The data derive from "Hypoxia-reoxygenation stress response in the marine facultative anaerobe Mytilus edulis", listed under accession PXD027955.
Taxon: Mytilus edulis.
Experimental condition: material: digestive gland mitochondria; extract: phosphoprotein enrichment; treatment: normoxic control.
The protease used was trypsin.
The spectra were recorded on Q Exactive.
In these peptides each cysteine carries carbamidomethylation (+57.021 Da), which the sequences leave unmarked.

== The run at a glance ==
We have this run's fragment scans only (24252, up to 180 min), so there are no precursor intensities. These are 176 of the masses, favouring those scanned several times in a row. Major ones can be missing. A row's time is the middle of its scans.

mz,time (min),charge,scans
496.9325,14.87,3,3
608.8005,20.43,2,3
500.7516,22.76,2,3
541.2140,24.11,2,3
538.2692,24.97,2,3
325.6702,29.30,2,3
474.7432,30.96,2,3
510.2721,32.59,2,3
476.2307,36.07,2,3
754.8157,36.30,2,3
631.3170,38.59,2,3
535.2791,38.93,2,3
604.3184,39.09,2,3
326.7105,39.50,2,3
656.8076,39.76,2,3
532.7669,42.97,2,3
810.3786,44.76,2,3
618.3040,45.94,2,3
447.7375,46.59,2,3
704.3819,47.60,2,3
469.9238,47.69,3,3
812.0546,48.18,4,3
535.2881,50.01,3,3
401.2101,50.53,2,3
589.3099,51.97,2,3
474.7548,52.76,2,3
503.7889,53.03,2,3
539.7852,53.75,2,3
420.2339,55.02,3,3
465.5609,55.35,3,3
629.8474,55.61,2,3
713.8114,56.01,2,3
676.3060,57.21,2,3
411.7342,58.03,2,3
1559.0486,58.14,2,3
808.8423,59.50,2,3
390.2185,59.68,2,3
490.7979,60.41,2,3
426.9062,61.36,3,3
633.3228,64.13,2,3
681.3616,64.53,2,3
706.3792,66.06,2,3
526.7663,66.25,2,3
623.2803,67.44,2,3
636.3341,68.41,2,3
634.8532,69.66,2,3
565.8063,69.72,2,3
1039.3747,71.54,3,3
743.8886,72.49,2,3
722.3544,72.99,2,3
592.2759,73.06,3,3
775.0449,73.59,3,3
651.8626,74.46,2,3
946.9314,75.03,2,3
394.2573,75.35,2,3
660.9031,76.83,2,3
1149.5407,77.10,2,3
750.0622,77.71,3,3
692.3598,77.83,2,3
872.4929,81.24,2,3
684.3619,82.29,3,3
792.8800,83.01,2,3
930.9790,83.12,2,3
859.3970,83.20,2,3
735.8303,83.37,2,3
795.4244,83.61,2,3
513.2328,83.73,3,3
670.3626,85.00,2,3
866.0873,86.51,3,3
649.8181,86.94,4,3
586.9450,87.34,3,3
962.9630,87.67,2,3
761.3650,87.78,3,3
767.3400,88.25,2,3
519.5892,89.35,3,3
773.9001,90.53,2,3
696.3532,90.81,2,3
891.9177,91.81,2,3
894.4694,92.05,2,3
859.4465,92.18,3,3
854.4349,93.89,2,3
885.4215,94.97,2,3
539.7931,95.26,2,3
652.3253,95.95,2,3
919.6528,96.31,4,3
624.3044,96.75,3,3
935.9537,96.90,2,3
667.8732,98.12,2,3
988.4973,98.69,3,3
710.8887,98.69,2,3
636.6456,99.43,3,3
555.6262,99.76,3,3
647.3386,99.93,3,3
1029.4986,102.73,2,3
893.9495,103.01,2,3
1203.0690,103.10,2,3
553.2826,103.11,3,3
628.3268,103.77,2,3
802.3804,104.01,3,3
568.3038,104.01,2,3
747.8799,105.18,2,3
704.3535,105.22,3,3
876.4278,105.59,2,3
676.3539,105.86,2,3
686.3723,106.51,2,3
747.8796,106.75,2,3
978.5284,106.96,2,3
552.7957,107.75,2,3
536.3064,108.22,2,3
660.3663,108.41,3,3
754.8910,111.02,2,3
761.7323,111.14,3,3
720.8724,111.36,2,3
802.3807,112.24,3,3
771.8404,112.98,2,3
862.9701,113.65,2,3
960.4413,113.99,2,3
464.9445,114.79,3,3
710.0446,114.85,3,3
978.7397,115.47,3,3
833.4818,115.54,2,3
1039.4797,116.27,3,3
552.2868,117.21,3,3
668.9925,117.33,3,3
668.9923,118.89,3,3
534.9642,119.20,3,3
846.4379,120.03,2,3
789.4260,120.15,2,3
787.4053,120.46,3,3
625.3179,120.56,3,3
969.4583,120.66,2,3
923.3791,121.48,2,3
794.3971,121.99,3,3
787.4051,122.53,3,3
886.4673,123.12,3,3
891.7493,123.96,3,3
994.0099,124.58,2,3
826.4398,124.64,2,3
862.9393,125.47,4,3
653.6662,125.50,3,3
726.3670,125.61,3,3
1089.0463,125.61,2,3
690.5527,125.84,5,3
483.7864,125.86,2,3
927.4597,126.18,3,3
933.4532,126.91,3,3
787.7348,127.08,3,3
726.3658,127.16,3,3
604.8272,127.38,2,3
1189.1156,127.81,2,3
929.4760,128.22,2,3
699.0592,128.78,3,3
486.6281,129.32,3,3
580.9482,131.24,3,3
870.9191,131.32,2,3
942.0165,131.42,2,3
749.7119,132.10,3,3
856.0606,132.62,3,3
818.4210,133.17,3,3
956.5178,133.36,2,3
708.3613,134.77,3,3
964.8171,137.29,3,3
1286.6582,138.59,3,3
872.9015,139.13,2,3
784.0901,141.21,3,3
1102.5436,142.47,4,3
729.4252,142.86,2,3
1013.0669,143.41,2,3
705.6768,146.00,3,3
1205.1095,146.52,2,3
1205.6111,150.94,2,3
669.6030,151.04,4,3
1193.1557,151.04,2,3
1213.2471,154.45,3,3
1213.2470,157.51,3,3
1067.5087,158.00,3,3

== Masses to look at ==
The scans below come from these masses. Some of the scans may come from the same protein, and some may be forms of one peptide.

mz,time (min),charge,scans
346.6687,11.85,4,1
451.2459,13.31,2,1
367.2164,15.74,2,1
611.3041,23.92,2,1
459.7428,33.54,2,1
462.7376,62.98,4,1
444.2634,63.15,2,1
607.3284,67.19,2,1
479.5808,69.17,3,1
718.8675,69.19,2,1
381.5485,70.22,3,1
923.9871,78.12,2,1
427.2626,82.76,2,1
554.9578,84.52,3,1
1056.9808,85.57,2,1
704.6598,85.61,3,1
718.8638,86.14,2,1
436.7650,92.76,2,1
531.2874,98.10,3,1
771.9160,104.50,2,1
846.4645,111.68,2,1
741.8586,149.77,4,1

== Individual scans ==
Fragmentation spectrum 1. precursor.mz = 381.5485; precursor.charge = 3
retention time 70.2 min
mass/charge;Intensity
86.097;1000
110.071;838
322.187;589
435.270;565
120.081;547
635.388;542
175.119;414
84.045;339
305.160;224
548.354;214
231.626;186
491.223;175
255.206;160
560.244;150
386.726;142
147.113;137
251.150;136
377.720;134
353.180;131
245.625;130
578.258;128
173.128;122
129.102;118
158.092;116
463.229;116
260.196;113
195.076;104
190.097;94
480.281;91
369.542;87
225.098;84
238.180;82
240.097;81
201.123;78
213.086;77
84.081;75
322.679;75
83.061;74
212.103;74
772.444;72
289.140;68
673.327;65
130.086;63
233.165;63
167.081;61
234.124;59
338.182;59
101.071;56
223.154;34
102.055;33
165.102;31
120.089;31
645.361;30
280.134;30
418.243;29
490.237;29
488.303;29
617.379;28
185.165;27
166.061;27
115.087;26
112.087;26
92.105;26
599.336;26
Matched peaks: 84.045 [imm. E-H2O], 86.097 [imm. L/I], 101.071 [a1], 102.055 [imm. E], 110.071 [imm. H], 112.087 [imm. R-NH3], 120.081 [imm. F], 158.092 [y1-NH3], 173.128 [internal SL-CO], 175.119 [y1], 201.123 [internal SL], 223.154 [internal LH-CO], 225.098 [internal HS], 240.097 [b2-H2O], 245.625 [b4-H2O^2+], 251.150 [internal LH], 289.140 [b5-H2O^2+], 305.160 [y2-NH3], 322.187 [y2], 338.182 [internal LHS], 353.180 [b3-H2O], 377.720 [y6-H2O^2+], 386.726 [y6^2+], 418.243 [y3-NH3], 435.270 [y3], 490.237 [b4-H2O], 491.223 [b4-NH3], 548.354 [y4], 578.258 [b5-NH3], 617.379 [y5-H2O], 635.388 [y5], 772.444 [y6]
Possible identities:
1. QELHSLIFR (99%)

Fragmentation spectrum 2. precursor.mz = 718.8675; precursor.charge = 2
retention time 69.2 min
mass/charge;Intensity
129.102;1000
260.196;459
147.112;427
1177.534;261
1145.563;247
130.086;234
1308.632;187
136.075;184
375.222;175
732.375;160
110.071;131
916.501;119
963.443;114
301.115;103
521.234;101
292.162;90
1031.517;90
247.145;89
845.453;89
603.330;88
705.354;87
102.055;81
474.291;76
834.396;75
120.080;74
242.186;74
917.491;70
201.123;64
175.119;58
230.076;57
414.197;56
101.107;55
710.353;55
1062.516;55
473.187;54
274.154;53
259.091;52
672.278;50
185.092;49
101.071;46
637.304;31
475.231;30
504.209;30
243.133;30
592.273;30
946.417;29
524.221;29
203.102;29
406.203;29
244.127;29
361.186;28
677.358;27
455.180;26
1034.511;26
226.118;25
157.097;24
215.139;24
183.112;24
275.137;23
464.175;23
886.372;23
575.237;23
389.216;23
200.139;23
Matched peaks: 101.107 [a1], 102.055 [imm. E], 129.102 [y1-H2O], 130.086 [y1-NH3], 136.075 [imm. Y], 147.112 [y1], 215.139 [internal LE-CO], 230.076 [internal ND], 242.186 [y2-H2O], 243.133 [internal LE], 259.091 [internal EE], 260.196 [y2], 274.154 [b2-H2O], 275.137 [b2-NH3], 292.162 [b2], 301.115 [internal NDA], 375.222 [y3], 406.203 [b3], 414.197 [internal NDAL], 464.175 [internal YNDA], 473.187 [internal EEVD], 474.291 [y4], 504.209 [b4-NH3], 521.234 [b4], 575.237 [b5-NH3], 592.273 [b5], 603.330 [y5], 637.304 [b11-NH3^2+], 677.358 [a6], 705.354 [b6], 710.353 [precursor-NH3^2+], 732.375 [y6], 834.396 [b7], 845.453 [y7], 916.501 [y8], 946.417 [b8-NH3], 963.443 [b8], 1031.517 [y9], 1034.511 [a9], 1062.516 [b9], 1145.563 [y10], 1177.534 [b10], 1308.632 [y11]
Possible identities:
1. KYNDALEEVDLK (99%)

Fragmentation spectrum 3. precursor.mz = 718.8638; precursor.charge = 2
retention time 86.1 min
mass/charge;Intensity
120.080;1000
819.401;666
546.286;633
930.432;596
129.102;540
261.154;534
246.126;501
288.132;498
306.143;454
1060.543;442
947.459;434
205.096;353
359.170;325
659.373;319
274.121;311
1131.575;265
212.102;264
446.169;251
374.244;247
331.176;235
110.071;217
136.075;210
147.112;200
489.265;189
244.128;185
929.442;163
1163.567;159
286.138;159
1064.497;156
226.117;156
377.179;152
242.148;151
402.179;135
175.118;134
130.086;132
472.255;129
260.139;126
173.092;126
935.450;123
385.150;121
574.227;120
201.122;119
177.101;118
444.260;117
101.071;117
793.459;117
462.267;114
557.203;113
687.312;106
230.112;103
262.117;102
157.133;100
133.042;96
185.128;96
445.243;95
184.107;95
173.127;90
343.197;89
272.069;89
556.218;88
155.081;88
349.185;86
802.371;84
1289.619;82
Matched peaks: 101.071 [imm. Q], 120.080 [imm. F], 129.102 [y1-H2O], 130.086 [y1-NH3], 133.042 [imm. C(cam)], 147.112 [y1], 155.081 [internal TA-H2O], 157.133 [internal AL-CO], 173.092 [internal TA], 177.101 [a2], 185.128 [internal AL], 205.096 [b2], 212.102 [internal GTA-H2O], 230.112 [internal GTA], 242.148 [internal LQ], 244.128 [y2-NH3], 246.126 [internal CI-CO], 261.154 [y2], 274.121 [internal CI], 286.138 [internal IGD], 288.132 [b3-H2O], 306.143 [b3], 343.197 [internal GTAL], 349.185 [a4], 359.170 [b4-H2O], 374.244 [y3], 377.179 [b4], 402.179 [internal LQC], 446.169 [internal CIGD], 472.255 [b5-H2O], 489.265 [y4], 546.286 [y5], 659.373 [y6], 802.371 [y7-NH3], 819.401 [y7], 929.442 [y8-H2O], 947.459 [y8], 1060.543 [y9], 1131.575 [y10]
Possible identities:
1. FGTALQCIGDINK (99%)

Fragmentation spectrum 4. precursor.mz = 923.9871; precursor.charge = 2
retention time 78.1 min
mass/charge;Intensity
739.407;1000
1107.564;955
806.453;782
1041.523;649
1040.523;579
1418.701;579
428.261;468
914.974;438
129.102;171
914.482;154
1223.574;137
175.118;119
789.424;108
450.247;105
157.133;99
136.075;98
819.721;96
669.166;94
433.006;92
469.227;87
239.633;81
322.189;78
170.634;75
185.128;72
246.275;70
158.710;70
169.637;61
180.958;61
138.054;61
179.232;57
Matched peaks: 157.133 [a2], 175.118 [y1], 185.128 [b2], 322.189 [y2], 428.261 [b4], 450.247 [y3], 739.407 [b7], 789.424 [y6-NH3], 806.453 [y6], 914.482 [precursor-H2O^2+], 914.974 [precursor-NH3^2+], 1040.523 [b9], 1041.523 [b9 isotope], 1107.564 [y8], 1418.701 [y11]
Possible identities:
1. ALSRPVDWDKVEQFR at M+1 (99%)

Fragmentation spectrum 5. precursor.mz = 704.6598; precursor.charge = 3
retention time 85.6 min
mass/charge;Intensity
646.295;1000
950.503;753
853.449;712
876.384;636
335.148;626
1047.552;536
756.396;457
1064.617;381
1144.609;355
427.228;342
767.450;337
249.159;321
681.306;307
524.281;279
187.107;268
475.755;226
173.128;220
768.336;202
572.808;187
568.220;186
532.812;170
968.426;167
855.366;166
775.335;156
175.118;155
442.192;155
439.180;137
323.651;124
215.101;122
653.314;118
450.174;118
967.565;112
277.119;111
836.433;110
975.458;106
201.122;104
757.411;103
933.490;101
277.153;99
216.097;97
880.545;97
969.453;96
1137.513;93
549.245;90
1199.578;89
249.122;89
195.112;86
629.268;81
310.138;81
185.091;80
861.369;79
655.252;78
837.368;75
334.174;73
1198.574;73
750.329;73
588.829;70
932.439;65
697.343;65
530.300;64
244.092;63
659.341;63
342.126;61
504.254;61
Matched peaks: 175.118 [y1], 249.159 [a2], 277.153 [b2], 323.651 [y5^2+], 334.174 [b3], 335.148 [y2], 442.192 [internal PTNE], 450.174 [y3], 549.245 [y4], 629.268 [y5-NH3], 646.295 [y5], 775.335 [y6], 876.384 [y7], 975.458 [y8], 1137.513 [b10]
Possible identities:
1. YIGFSQPTNEVTEPVDCR (99%)

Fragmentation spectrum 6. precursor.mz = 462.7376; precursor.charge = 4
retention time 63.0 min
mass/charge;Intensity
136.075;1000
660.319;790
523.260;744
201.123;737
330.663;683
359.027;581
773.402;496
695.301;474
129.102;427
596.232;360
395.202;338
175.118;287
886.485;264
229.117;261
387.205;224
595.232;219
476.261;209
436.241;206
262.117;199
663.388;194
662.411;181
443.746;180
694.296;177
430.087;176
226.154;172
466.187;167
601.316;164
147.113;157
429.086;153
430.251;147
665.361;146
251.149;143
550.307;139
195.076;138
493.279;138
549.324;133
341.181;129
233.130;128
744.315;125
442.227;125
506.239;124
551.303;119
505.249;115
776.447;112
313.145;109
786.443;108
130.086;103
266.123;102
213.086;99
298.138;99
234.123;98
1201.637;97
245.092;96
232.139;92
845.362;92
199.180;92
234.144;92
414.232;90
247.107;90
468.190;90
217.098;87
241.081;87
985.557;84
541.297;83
Matched peaks: 136.075 [imm. Y], 175.118 [y1], 201.123 [internal TV], 226.154 [internal PK], 232.139 [y2], 241.081 [b2-H2O], 251.149 [internal LH], 266.123 [internal HQ], 330.663 [y5^2+], 341.181 [internal PKD], 387.205 [y6^2+], 395.202 [y3], 442.227 [internal PKDT], 443.746 [y7^2+], 476.261 [y12^3+], 493.279 [y8^2+], 505.249 [y4-H2O], 523.260 [y4], 541.297 [internal PKDTV], 601.316 [y10^2+], 660.319 [y5], 665.361 [y11^2+], 744.315 [b6-H2O], 773.402 [y6], 845.362 [b7-H2O], 886.485 [y7], 985.557 [y8], 1201.637 [y10]
Possible identities:
1. EEYPKDTVILHQYGR (99%)

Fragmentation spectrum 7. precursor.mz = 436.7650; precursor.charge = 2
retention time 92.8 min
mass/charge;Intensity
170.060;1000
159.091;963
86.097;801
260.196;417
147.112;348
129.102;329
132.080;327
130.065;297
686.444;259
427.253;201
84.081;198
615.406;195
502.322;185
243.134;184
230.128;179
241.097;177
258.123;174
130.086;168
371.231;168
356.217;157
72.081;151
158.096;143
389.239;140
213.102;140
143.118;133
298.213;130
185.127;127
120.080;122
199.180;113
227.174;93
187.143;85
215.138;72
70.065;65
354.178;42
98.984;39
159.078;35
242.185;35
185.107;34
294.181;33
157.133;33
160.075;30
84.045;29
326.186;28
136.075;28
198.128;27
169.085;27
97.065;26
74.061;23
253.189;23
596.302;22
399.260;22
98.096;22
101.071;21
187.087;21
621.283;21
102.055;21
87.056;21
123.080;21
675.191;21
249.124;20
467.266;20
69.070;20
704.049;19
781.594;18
Matched peaks: 84.045 [imm. E-H2O], 84.081 [imm. K-NH3], 86.097 [imm. L/I], 102.055 [imm. E], 129.102 [y1-H2O], 130.086 [y1-NH3], 147.112 [y1], 157.133 [internal AI-CO], 159.091 [imm. W], 185.127 [internal AI], 199.180 [internal II-CO], 215.138 [internal IE-CO], 227.174 [internal II], 230.128 [a2], 242.185 [y2-H2O], 243.134 [internal IE], 258.123 [b2], 260.196 [y2], 298.213 [internal AII], 356.217 [internal IIE], 371.231 [y3-H2O], 389.239 [y3], 427.253 [internal AIIE], 502.322 [y4], 615.406 [y5], 686.444 [y6]
Possible identities:
1. WAIIEIK (99%)

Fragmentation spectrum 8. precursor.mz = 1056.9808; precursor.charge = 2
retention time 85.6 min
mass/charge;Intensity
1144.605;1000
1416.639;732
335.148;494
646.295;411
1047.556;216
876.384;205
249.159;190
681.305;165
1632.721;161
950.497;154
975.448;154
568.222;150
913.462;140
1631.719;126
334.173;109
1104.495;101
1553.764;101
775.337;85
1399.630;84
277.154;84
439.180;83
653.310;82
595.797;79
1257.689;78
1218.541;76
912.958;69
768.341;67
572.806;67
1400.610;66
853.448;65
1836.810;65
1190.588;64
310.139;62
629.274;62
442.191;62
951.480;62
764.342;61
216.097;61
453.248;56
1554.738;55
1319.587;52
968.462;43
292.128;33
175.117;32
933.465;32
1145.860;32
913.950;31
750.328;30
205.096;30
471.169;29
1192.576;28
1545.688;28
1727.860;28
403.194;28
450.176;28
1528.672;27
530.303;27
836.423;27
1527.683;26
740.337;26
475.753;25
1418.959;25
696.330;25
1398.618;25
Against scan 5, this peptide measures about 0.99 Da heavier. Recurring here: scan 5's b3, y1, y2, y3, y5, y6, y7 and y8.
Matched peaks: 175.117 [y1], 205.096 [internal GF], 216.097 [internal TN], 249.159 [a2], 277.154 [b2], 292.128 [internal GFS], 334.173 [b3], 335.148 [y2], 442.191 [internal Q(deam)PTN], 450.176 [y3], 629.274 [y5-NH3], 646.295 [y5], 764.342 [y13-H2O^2+], 775.337 [y6], 876.384 [y7], 975.448 [y8], 1104.495 [y9], 1218.541 [y10], 1319.587 [y11], 1398.618 [y12-H2O], 1416.639 [y12], 1527.683 [y13-H2O], 1545.688 [y13], 1632.721 [y14], 1836.810 [y16]
Possible identities:
1. YIGFSQ(deam)PTNEVTEPVDCR (95%)

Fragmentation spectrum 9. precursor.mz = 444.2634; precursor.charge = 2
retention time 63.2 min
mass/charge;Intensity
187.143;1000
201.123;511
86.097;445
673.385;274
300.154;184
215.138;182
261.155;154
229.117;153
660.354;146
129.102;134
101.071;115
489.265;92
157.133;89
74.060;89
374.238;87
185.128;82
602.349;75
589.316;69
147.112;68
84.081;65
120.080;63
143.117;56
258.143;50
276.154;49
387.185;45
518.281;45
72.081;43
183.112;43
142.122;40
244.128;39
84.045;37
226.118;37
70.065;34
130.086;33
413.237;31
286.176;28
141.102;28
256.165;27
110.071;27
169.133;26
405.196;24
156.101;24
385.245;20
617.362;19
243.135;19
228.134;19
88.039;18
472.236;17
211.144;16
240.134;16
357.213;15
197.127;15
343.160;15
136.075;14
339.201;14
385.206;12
Matched peaks: 74.060 [a1], 84.081 [imm. K-NH3], 86.097 [imm. L/I], 88.039 [imm. D], 129.102 [y1-H2O], 130.086 [y1-NH3], 147.112 [y1], 157.133 [internal LA-CO], 185.128 [internal LA], 187.143 [a2], 197.127 [b2-H2O], 201.123 [internal ID-CO], 215.138 [b2], 228.134 [internal LN], 229.117 [internal ID], 244.128 [y2-NH3], 261.155 [y2], 286.176 [b3], 300.154 [internal AID], 343.160 [internal DLN], 357.213 [y3-NH3], 374.238 [y3], 413.237 [internal LAID], 472.236 [y4-NH3], 489.265 [y4], 602.349 [y5], 673.385 [y6]
Possible identities:
1. TLAIDLNK (99%)

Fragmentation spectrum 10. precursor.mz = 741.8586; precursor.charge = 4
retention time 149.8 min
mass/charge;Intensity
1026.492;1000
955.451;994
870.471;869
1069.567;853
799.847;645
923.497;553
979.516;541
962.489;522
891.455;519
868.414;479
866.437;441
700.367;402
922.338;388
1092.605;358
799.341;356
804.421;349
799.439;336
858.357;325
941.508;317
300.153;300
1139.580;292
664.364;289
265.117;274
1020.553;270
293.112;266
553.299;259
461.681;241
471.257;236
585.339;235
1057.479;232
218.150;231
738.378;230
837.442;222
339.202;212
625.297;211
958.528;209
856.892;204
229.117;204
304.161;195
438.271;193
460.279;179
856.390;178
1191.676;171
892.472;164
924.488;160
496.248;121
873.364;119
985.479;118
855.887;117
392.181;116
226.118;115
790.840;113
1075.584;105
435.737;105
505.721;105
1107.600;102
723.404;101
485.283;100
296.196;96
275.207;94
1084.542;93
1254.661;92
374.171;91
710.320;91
Matched peaks: 275.207 [y2], 505.721 [b8^2+], 710.320 [b6], 790.840 [b13-NH3^2+], 799.341 [b13^2+], 799.847 [b13^2+ isotope], 855.887 [b14^2+], 856.390 [b14^2+ isotope], 856.892 [b14^2+ 2nd isotope], 873.364 [b7], 923.497 [y8], 1107.600 [y10], 1254.661 [y11]
Possible identities:
1. HSQDEIYHIMDLDLM(ox)ALSEFLGDKK (90%)

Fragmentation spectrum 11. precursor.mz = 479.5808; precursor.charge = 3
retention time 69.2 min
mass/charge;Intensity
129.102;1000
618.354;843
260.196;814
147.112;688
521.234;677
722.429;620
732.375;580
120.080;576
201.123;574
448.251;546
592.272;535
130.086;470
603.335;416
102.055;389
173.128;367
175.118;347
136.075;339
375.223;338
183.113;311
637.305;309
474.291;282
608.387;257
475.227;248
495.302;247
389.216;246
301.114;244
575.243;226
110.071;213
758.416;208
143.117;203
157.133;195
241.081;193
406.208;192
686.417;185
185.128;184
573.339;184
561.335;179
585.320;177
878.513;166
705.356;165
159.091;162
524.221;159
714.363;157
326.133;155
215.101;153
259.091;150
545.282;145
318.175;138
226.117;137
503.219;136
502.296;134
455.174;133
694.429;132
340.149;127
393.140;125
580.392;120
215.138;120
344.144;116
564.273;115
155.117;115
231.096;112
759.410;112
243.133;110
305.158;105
Same neutral mass as scan 2, at another charge and at about the same time. Recurring here: that scan's b5, b6, y1, y2, y3, y4, y5 and y6.
Matched peaks: 102.055 [imm. E], 129.102 [y1-H2O], 130.086 [y1-NH3], 136.075 [imm. Y], 147.112 [y1], 260.196 [y2], 301.114 [internal NDA], 326.133 [internal EVD-H2O], 344.144 [internal EVD], 375.223 [y3], 393.140 [internal YND], 406.208 [b3], 474.291 [y4], 503.219 [b4-H2O], 521.234 [b4], 564.273 [a5], 575.243 [b5-NH3], 585.320 [y5-H2O], 592.272 [b5], 603.335 [y5], 637.305 [b11-NH3^2+], 705.356 [b6], 714.363 [y6-H2O], 732.375 [y6]
Possible identities:
1. KYNDALEEVDLK (99%)

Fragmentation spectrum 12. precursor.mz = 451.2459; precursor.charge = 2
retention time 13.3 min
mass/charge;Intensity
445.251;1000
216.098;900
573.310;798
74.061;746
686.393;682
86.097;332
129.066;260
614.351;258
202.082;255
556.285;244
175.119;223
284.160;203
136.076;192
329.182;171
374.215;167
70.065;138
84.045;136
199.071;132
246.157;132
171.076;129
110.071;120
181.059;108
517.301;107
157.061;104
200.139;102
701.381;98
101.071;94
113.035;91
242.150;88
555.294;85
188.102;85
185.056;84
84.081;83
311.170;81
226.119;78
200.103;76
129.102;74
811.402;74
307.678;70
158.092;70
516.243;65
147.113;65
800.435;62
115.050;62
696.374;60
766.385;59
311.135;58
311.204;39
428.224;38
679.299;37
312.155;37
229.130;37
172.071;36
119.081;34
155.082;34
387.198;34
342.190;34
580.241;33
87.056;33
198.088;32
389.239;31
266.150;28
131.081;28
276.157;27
Matched peaks: 74.061 [a1], 84.045 [imm. Q-NH3], 86.097 [imm. L/I], 87.056 [imm. N], 101.071 [imm. Q], 158.092 [y1-NH3], 175.119 [y1], 188.102 [a2], 198.088 [b2-H2O], 199.071 [b2-NH3], 200.103 [internal QA], 216.098 [b2], 229.130 [y2-NH3], 242.150 [internal LQ], 246.157 [y2], 311.170 [b3-H2O], 312.155 [b3-NH3], 329.182 [b3], 374.215 [y3], 428.224 [y4-NH3], 445.251 [y4], 556.285 [y5-NH3], 573.310 [y5], 686.393 [y6], 800.435 [y7]
Possible identities:
1. TNLQAQAR (99%)

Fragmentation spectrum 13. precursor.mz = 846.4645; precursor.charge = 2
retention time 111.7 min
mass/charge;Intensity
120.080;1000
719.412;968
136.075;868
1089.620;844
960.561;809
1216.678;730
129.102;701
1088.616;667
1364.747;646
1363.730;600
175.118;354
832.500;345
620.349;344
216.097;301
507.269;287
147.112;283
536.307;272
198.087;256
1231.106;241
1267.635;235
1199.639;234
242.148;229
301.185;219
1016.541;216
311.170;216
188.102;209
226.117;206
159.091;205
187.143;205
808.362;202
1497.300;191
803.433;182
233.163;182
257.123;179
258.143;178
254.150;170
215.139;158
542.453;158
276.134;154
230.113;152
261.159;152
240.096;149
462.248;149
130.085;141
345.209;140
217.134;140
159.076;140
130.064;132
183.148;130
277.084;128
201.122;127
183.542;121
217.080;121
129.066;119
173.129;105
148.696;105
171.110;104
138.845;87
Matched peaks: 120.080 [imm. F], 175.118 [y1], 187.143 [internal TL-CO], 188.102 [a2], 198.087 [b2-H2O], 215.139 [internal TL], 216.097 [b2], 233.163 [internal LF-CO], 242.148 [internal QI], 257.123 [internal QQ], 261.159 [internal LF], 276.134 [internal FQ], 301.185 [a3], 311.170 [b3-H2O], 507.269 [y4], 620.349 [y5], 719.412 [y6], 832.500 [y7], 960.561 [y8], 1088.616 [y9], 1089.620 [y9 isotope], 1199.639 [y10-NH3], 1216.678 [y10], 1363.730 [y11]
Possible identities:
1. NTLFQQQIVIFNAR (99%)

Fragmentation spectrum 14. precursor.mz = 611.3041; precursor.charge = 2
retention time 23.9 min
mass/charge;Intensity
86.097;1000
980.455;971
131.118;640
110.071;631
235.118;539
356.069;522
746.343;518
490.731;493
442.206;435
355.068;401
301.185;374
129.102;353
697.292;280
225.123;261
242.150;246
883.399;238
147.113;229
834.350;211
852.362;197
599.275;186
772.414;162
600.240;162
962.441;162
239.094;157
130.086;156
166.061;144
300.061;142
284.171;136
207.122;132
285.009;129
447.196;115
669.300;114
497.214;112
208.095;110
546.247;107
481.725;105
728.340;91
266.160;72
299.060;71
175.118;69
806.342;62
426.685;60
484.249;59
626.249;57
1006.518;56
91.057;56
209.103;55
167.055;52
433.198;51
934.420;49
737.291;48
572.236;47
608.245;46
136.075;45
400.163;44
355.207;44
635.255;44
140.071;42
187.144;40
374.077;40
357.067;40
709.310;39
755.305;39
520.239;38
Matched peaks: 86.097 [imm. L/I], 110.071 [imm. H], 129.102 [y1-H2O], 130.086 [y1-NH3], 147.113 [y1], 207.122 [internal PH-CO], 209.103 [internal AH], 225.123 [b2-NH3], 235.118 [internal PH], 242.150 [b2], 266.160 [y2-H2O], 284.171 [y2], 355.207 [y3], 400.163 [internal HFD], 433.198 [y7-H2O^2+], 442.206 [y7^2+], 481.725 [y8-H2O^2+], 484.249 [y4], 490.731 [y8^2+], 497.214 [internal PHFD], 546.247 [y9-NH3^2+], 599.275 [y5], 697.292 [internal PHFDEA], 728.340 [y6-H2O], 746.343 [y6], 883.399 [y7], 962.441 [y8-H2O], 980.455 [y8]
Possible identities:
1. LQPHFDEAHK (99%)

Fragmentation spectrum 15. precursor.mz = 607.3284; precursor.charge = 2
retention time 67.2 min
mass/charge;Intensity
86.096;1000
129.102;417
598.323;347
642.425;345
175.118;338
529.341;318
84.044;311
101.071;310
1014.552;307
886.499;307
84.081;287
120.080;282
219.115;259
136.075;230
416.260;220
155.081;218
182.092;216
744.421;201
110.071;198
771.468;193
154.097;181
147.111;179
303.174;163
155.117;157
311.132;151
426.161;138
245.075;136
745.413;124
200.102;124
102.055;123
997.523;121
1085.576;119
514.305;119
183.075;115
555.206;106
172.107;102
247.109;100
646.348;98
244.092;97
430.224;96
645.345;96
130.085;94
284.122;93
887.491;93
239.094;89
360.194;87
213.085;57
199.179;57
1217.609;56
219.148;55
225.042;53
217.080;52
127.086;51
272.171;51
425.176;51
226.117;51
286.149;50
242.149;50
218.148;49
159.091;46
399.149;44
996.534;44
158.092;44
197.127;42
Matched peaks: 84.044 [imm. E-H2O], 86.096 [imm. L/I], 101.071 [a1], 102.055 [imm. E], 158.092 [y1-NH3], 172.107 [a2], 175.118 [y1], 182.092 [b2-H2O], 183.075 [b2-NH3], 200.102 [b2], 217.080 [internal DE-CO], 242.149 [internal LQ], 244.092 [internal QD], 245.075 [internal DE], 286.149 [y2-NH3], 303.174 [y2], 311.132 [b3-NH3], 416.260 [y3], 425.176 [b4-H2O], 426.161 [b4-NH3], 529.341 [y4], 555.206 [b5-NH3], 598.323 [precursor-H2O^2+], 642.425 [y5], 771.468 [y6], 886.499 [y7], 996.534 [y8-H2O], 997.523 [y8-NH3], 1014.552 [y8], 1085.576 [y9]
Possible identities:
1. QAQDELLLQR (99%)

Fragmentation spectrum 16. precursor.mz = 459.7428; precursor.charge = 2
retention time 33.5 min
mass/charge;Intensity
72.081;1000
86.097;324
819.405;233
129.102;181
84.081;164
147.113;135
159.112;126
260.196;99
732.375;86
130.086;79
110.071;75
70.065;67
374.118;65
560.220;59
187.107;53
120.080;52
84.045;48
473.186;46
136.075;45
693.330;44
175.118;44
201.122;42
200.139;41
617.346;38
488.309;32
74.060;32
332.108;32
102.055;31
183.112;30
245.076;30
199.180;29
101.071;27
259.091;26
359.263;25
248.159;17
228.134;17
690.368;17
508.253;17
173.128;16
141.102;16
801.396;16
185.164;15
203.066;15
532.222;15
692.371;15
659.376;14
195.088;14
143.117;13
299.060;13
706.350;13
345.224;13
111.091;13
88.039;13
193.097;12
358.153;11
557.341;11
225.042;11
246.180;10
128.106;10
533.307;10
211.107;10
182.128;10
Matched peaks: 72.081 [imm. V], 84.045 [imm. E-H2O], 84.081 [imm. K-NH3], 86.097 [imm. L/I], 88.039 [imm. D], 102.055 [imm. E], 129.102 [y1-H2O], 130.086 [y1-NH3], 147.113 [y1], 159.112 [a2], 187.107 [b2], 203.066 [internal SD], 245.076 [internal DE], 259.091 [internal EE], 260.196 [y2], 332.108 [internal SDE], 359.263 [y3], 374.118 [internal DEE], 473.186 [internal DEEV], 488.309 [y4], 532.222 [a5], 560.220 [b5], 617.346 [y5], 732.375 [y6], 801.396 [y7-H2O], 819.405 [y7]
Possible identities:
1. VSDEEVIK (99%)

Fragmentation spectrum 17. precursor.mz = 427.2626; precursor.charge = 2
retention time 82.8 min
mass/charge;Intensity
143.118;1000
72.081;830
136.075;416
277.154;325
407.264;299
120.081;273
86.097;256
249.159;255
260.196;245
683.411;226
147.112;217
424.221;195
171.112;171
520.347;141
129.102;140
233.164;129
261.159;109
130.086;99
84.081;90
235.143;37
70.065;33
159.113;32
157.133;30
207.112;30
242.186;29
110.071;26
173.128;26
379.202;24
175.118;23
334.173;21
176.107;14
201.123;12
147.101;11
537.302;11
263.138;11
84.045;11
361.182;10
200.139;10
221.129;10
Matched peaks: 72.081 [imm. V], 84.081 [imm. K-NH3], 86.097 [imm. L/I], 120.081 [imm. F], 129.102 [y1-H2O], 130.086 [y1-NH3], 136.075 [imm. Y], 143.118 [a2], 147.112 [y1], 171.112 [b2], 233.164 [internal IF-CO], 235.143 [internal VY-CO], 242.186 [y2-H2O], 249.159 [internal YI-CO], 260.196 [y2], 261.159 [internal IF], 263.138 [internal VY], 277.154 [internal YI], 334.173 [b3], 407.264 [y3], 424.221 [internal YIF], 520.347 [y4], 537.302 [internal YIFL], 683.411 [y5]
Possible identities:
1. AVYIFLK (99%)

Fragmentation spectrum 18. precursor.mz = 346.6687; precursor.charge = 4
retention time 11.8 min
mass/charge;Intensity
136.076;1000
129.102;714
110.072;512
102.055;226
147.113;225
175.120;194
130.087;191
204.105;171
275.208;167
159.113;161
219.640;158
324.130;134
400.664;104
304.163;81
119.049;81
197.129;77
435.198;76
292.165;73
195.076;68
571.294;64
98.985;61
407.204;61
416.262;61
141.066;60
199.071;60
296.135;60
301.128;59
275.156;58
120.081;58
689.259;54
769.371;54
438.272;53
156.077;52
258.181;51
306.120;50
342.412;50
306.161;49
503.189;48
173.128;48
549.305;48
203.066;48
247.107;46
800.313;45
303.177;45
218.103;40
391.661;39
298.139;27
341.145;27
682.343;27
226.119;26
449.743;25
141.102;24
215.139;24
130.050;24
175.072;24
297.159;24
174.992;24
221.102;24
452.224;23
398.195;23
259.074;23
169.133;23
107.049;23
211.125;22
Matched peaks: 102.055 [imm. E], 110.072 [imm. H], 129.102 [y1-H2O], 130.087 [y1-NH3], 136.076 [imm. Y], 147.113 [y1], 175.072 [internal SD-CO], 203.066 [internal SD], 211.125 [y3-NH3^2+], 218.103 [b4-NH3^2+], 219.640 [y3^2+], 258.181 [y2-NH3], 275.156 [y4-H2O^2+], 275.208 [y2], 292.165 [internal YK], 297.159 [b3-H2O], 298.139 [b3-NH3], 301.128 [internal HY], 306.120 [internal GEH-H2O], 324.130 [internal GEH], 342.412 [precursor-NH3^4+], 400.664 [b7-NH3^2+], 435.198 [b4-NH3], 438.272 [y3], 452.224 [b4], 503.189 [internal HYSD], 549.305 [y4-H2O], 682.343 [y5], 769.371 [y6], 800.313 [b7-NH3]
Possible identities:
1. KGEHYSDEYKK (99%)

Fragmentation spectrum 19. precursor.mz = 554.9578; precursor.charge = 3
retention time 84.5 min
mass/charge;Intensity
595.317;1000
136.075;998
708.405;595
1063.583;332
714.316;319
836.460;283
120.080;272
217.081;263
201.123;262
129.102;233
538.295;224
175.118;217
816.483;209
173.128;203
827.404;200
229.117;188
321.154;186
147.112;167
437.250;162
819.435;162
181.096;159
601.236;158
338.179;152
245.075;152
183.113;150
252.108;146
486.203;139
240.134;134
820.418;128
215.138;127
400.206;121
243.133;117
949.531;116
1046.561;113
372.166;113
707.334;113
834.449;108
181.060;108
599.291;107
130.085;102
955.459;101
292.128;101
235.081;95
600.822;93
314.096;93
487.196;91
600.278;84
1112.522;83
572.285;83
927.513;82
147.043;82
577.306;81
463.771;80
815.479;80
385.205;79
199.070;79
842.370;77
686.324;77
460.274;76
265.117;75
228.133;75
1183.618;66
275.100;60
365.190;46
Matched peaks: 120.080 [imm. F], 136.075 [imm. Y], 175.118 [y1], 201.123 [a2], 228.133 [internal NI], 229.117 [b2], 252.108 [internal HN], 321.154 [y2-NH3], 338.179 [y2], 365.190 [internal HNI], 372.166 [internal SFH], 437.250 [y3], 486.203 [internal SFHN], 538.295 [y4], 577.306 [y5-H2O], 595.317 [y5], 600.278 [b5], 600.822 [y10^2+], 686.324 [a6], 708.405 [y6], 714.316 [b6], 819.435 [y7-NH3], 827.404 [b7], 836.460 [y7], 949.531 [y8], 955.459 [b8], 1046.561 [y9-NH3], 1063.583 [y9], 1183.618 [y10-NH3]
Possible identities:
1. LDSFHNIQLGTVYR (99%)

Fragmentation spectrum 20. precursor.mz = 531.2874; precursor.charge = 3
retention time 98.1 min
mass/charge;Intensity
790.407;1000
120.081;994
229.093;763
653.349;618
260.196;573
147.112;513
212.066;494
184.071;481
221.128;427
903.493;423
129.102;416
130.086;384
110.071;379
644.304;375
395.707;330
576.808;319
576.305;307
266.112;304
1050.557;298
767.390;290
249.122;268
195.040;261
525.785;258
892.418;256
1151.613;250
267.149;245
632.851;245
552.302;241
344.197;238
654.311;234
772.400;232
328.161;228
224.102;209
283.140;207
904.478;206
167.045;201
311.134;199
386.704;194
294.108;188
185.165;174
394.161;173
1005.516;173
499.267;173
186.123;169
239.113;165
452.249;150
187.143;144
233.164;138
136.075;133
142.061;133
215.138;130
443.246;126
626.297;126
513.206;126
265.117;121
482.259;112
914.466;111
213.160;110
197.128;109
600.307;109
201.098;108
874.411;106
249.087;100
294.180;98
Matched peaks: 110.071 [imm. H], 120.081 [imm. F], 129.102 [y1-H2O], 130.086 [y1-NH3], 136.075 [imm. Y], 147.112 [y1], 185.165 [internal VL-CO], 187.143 [internal LT-CO], 197.128 [internal LT-H2O], 201.098 [a2], 212.066 [b2-NH3], 213.160 [internal VL], 215.138 [internal LT], 221.128 [internal TF-CO], 229.093 [b2], 239.113 [internal HT], 249.122 [internal TF], 260.196 [y2], 265.117 [internal TY], 311.134 [b3-NH3], 328.161 [b3], 386.704 [y6-H2O^2+], 394.161 [internal TYE], 395.707 [y6^2+], 443.246 [y7-H2O^2+], 452.249 [y7^2+], 499.267 [internal TFIH], 525.785 [y8^2+], 552.302 [y4], 576.305 [y9^2+], 576.808 [y9^2+ isotope], 632.851 [y10^2+], 653.349 [y5], 772.400 [y6-H2O], 790.407 [y6], 903.493 [y7], 1050.557 [y8], 1151.613 [y9]
Possible identities:
1. NNVLTFIHTYEIK (99%)

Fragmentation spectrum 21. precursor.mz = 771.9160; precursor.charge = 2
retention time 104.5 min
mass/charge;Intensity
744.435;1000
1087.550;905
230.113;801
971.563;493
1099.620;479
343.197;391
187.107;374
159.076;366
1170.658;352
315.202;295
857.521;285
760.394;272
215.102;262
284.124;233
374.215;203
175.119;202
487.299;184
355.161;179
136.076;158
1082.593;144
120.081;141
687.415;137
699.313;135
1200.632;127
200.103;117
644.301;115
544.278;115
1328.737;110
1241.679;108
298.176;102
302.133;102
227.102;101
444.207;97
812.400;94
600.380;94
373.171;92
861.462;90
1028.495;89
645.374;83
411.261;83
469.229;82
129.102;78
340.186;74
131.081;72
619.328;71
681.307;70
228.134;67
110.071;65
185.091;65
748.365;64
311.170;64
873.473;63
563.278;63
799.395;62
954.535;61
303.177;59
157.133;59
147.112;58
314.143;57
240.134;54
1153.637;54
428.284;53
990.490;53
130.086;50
Matched peaks: 129.102 [y1-H2O], 130.086 [y1-NH3], 131.081 [a2], 147.112 [y1], 159.076 [b2], 230.113 [b3], 315.202 [a4], 340.186 [internal IPE], 343.197 [b4], 469.229 [internal PELE], 544.278 [y9^2+], 619.328 [y5], 699.313 [internal PELETE], 748.365 [y6], 861.462 [y7], 990.490 [y8], 1087.550 [y9], 1200.632 [y10]
Possible identities:
1. TGAIIPELETEIEK (99%)

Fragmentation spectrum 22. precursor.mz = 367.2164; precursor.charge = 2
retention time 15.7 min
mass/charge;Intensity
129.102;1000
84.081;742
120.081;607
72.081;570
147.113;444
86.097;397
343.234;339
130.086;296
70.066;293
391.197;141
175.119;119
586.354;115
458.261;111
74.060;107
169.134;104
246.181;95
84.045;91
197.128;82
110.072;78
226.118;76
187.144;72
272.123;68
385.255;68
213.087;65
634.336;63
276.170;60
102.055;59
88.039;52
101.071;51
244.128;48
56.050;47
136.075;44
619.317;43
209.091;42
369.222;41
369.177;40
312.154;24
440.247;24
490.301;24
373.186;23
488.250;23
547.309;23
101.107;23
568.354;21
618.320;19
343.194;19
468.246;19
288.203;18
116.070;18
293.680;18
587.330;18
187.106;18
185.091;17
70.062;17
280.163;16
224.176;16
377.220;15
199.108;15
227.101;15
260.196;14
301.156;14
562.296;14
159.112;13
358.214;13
Matched peaks: 70.066 [imm. P], 72.081 [imm. V], 84.081 [imm. K-NH3], 101.107 [imm. K], 120.081 [imm. F], 129.102 [y1-H2O], 130.086 [y1-NH3], 147.113 [y1], 159.112 [internal SV-CO], 169.134 [internal PV-CO], 187.106 [internal SV], 197.128 [internal PV], 226.118 [b3-H2O], 244.128 [b3], 246.181 [y2], 343.234 [y3], 358.214 [precursor-H2O^2+], 373.186 [b4-H2O], 391.197 [b4], 488.250 [b5], 490.301 [y4]
Possible identities:
1. GSVFPVK (95%)

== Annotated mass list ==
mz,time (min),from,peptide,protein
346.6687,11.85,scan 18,KGEHYSDEYKK,GST (A0A8S3RSB2)
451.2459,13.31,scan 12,TNLQAQAR,GST (A0A8S3RSB2)
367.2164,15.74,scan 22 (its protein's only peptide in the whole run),GSVFPVK,B box-type domain-containing protein (A0A8S3Q4Q2) (rests on one peptide)
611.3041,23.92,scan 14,LQPHFDEAHK,GST (A0A8S3RSB2)
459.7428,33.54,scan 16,VSDEEVIK,"5'-nucleotidase domain-containing protein 3,5'-nucleotidase domain-containing protein 2 (A0A8S3TFP5)"
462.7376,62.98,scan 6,EEYPKDTVILHQYGR,Failed axon connections-like protein (A0A8S3RD17)
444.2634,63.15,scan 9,TLAIDLNK,Failed axon connections-like protein (A0A8S3RD17)
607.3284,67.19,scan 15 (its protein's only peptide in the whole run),QAQDELLLQR,GH3 domain-containing protein (A0A8S3TQ12) (rests on one peptide)
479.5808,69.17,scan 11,KYNDALEEVDLK,Endoplasmic reticulum transmembrane protein (A0A8S3S1G2)
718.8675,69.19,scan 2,KYNDALEEVDLK,Endoplasmic reticulum transmembrane protein (A0A8S3S1G2)
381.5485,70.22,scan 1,QELHSLIFR,"5'-nucleotidase domain-containing protein 3,5'-nucleotidase domain-containing protein 2 (A0A8S3TFP5)"
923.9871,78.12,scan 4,ALSRPVDWDKVEQFR at M+1,GST (A0A8S3RSB2)
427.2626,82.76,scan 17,AVYIFLK,GST (A0A8S3RSB2)
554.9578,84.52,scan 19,LDSFHNIQLGTVYR,"5'-nucleotidase domain-containing protein 3,5'-nucleotidase domain-containing protein 2 (A0A8S3TFP5)"
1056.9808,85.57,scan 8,YIGFSQ(deam)PTNEVTEPVDCR,Integrin alpha second immunoglobulin-like domain-containing protein (A0A8S3UYC4)
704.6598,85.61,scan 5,YIGFSQPTNEVTEPVDCR,Integrin alpha second immunoglobulin-like domain-containing protein (A0A8S3UYC4)
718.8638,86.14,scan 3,FGTALQCIGDINK,Integrin alpha second immunoglobulin-like domain-containing protein (A0A8S3UYC4)
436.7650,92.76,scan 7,WAIIEIK,Integrin alpha second immunoglobulin-like domain-containing protein (A0A8S3UYC4)
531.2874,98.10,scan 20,NNVLTFIHTYEIK,Integrin alpha second immunoglobulin-like domain-containing protein (A0A8S3UYC4)
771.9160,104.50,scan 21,TGAIIPELETEIEK,"5'-nucleotidase domain-containing protein 3,5'-nucleotidase domain-containing protein 2 (A0A8S3TFP5)"
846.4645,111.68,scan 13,NTLFQQQIVIFNAR,a variant or close relative of Integrin alpha second immunoglobulin-like domain-containing protein (A0A8S3UYC4)
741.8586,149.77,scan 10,HSQDEIYHIMDLDLM(ox)ALSEFLGDKK,Failed axon connections-like protein (A0A8S3RD17)

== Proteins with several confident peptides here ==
- Scans 1, 16, 19 and 21: 4 peptides of 5'-nucleotidase domain-containing protein 3,5'-nucleotidase domain-containing protein 2 (MEDL_45069, A0A8S3TFP5). These scans cover residues 97-105, 147-160, 165-172 and 388-401 of its 515 residues.
- Scans 3, 5, 7, 8, 13 and 20: 5 peptides of Integrin alpha second immunoglobulin-like domain-containing protein (MEDL_62711, A0A8S3UYC4) or of its close relatives.
- Scans 4, 12, 14, 17 and 18: 5 peptides of GST (MEDL_23377, A0A8S3RSB2). These scans cover residues 7-13, 28-38, 59-66, 95-109 and 175-184 of its 203 residues.
- Scans 6, 9 and 10: 3 peptides of Failed axon connections-like protein (MEDL_21561, A0A8S3RD17). These scans cover residues 41-55, 117-124 and 192-216 of its 285 residues.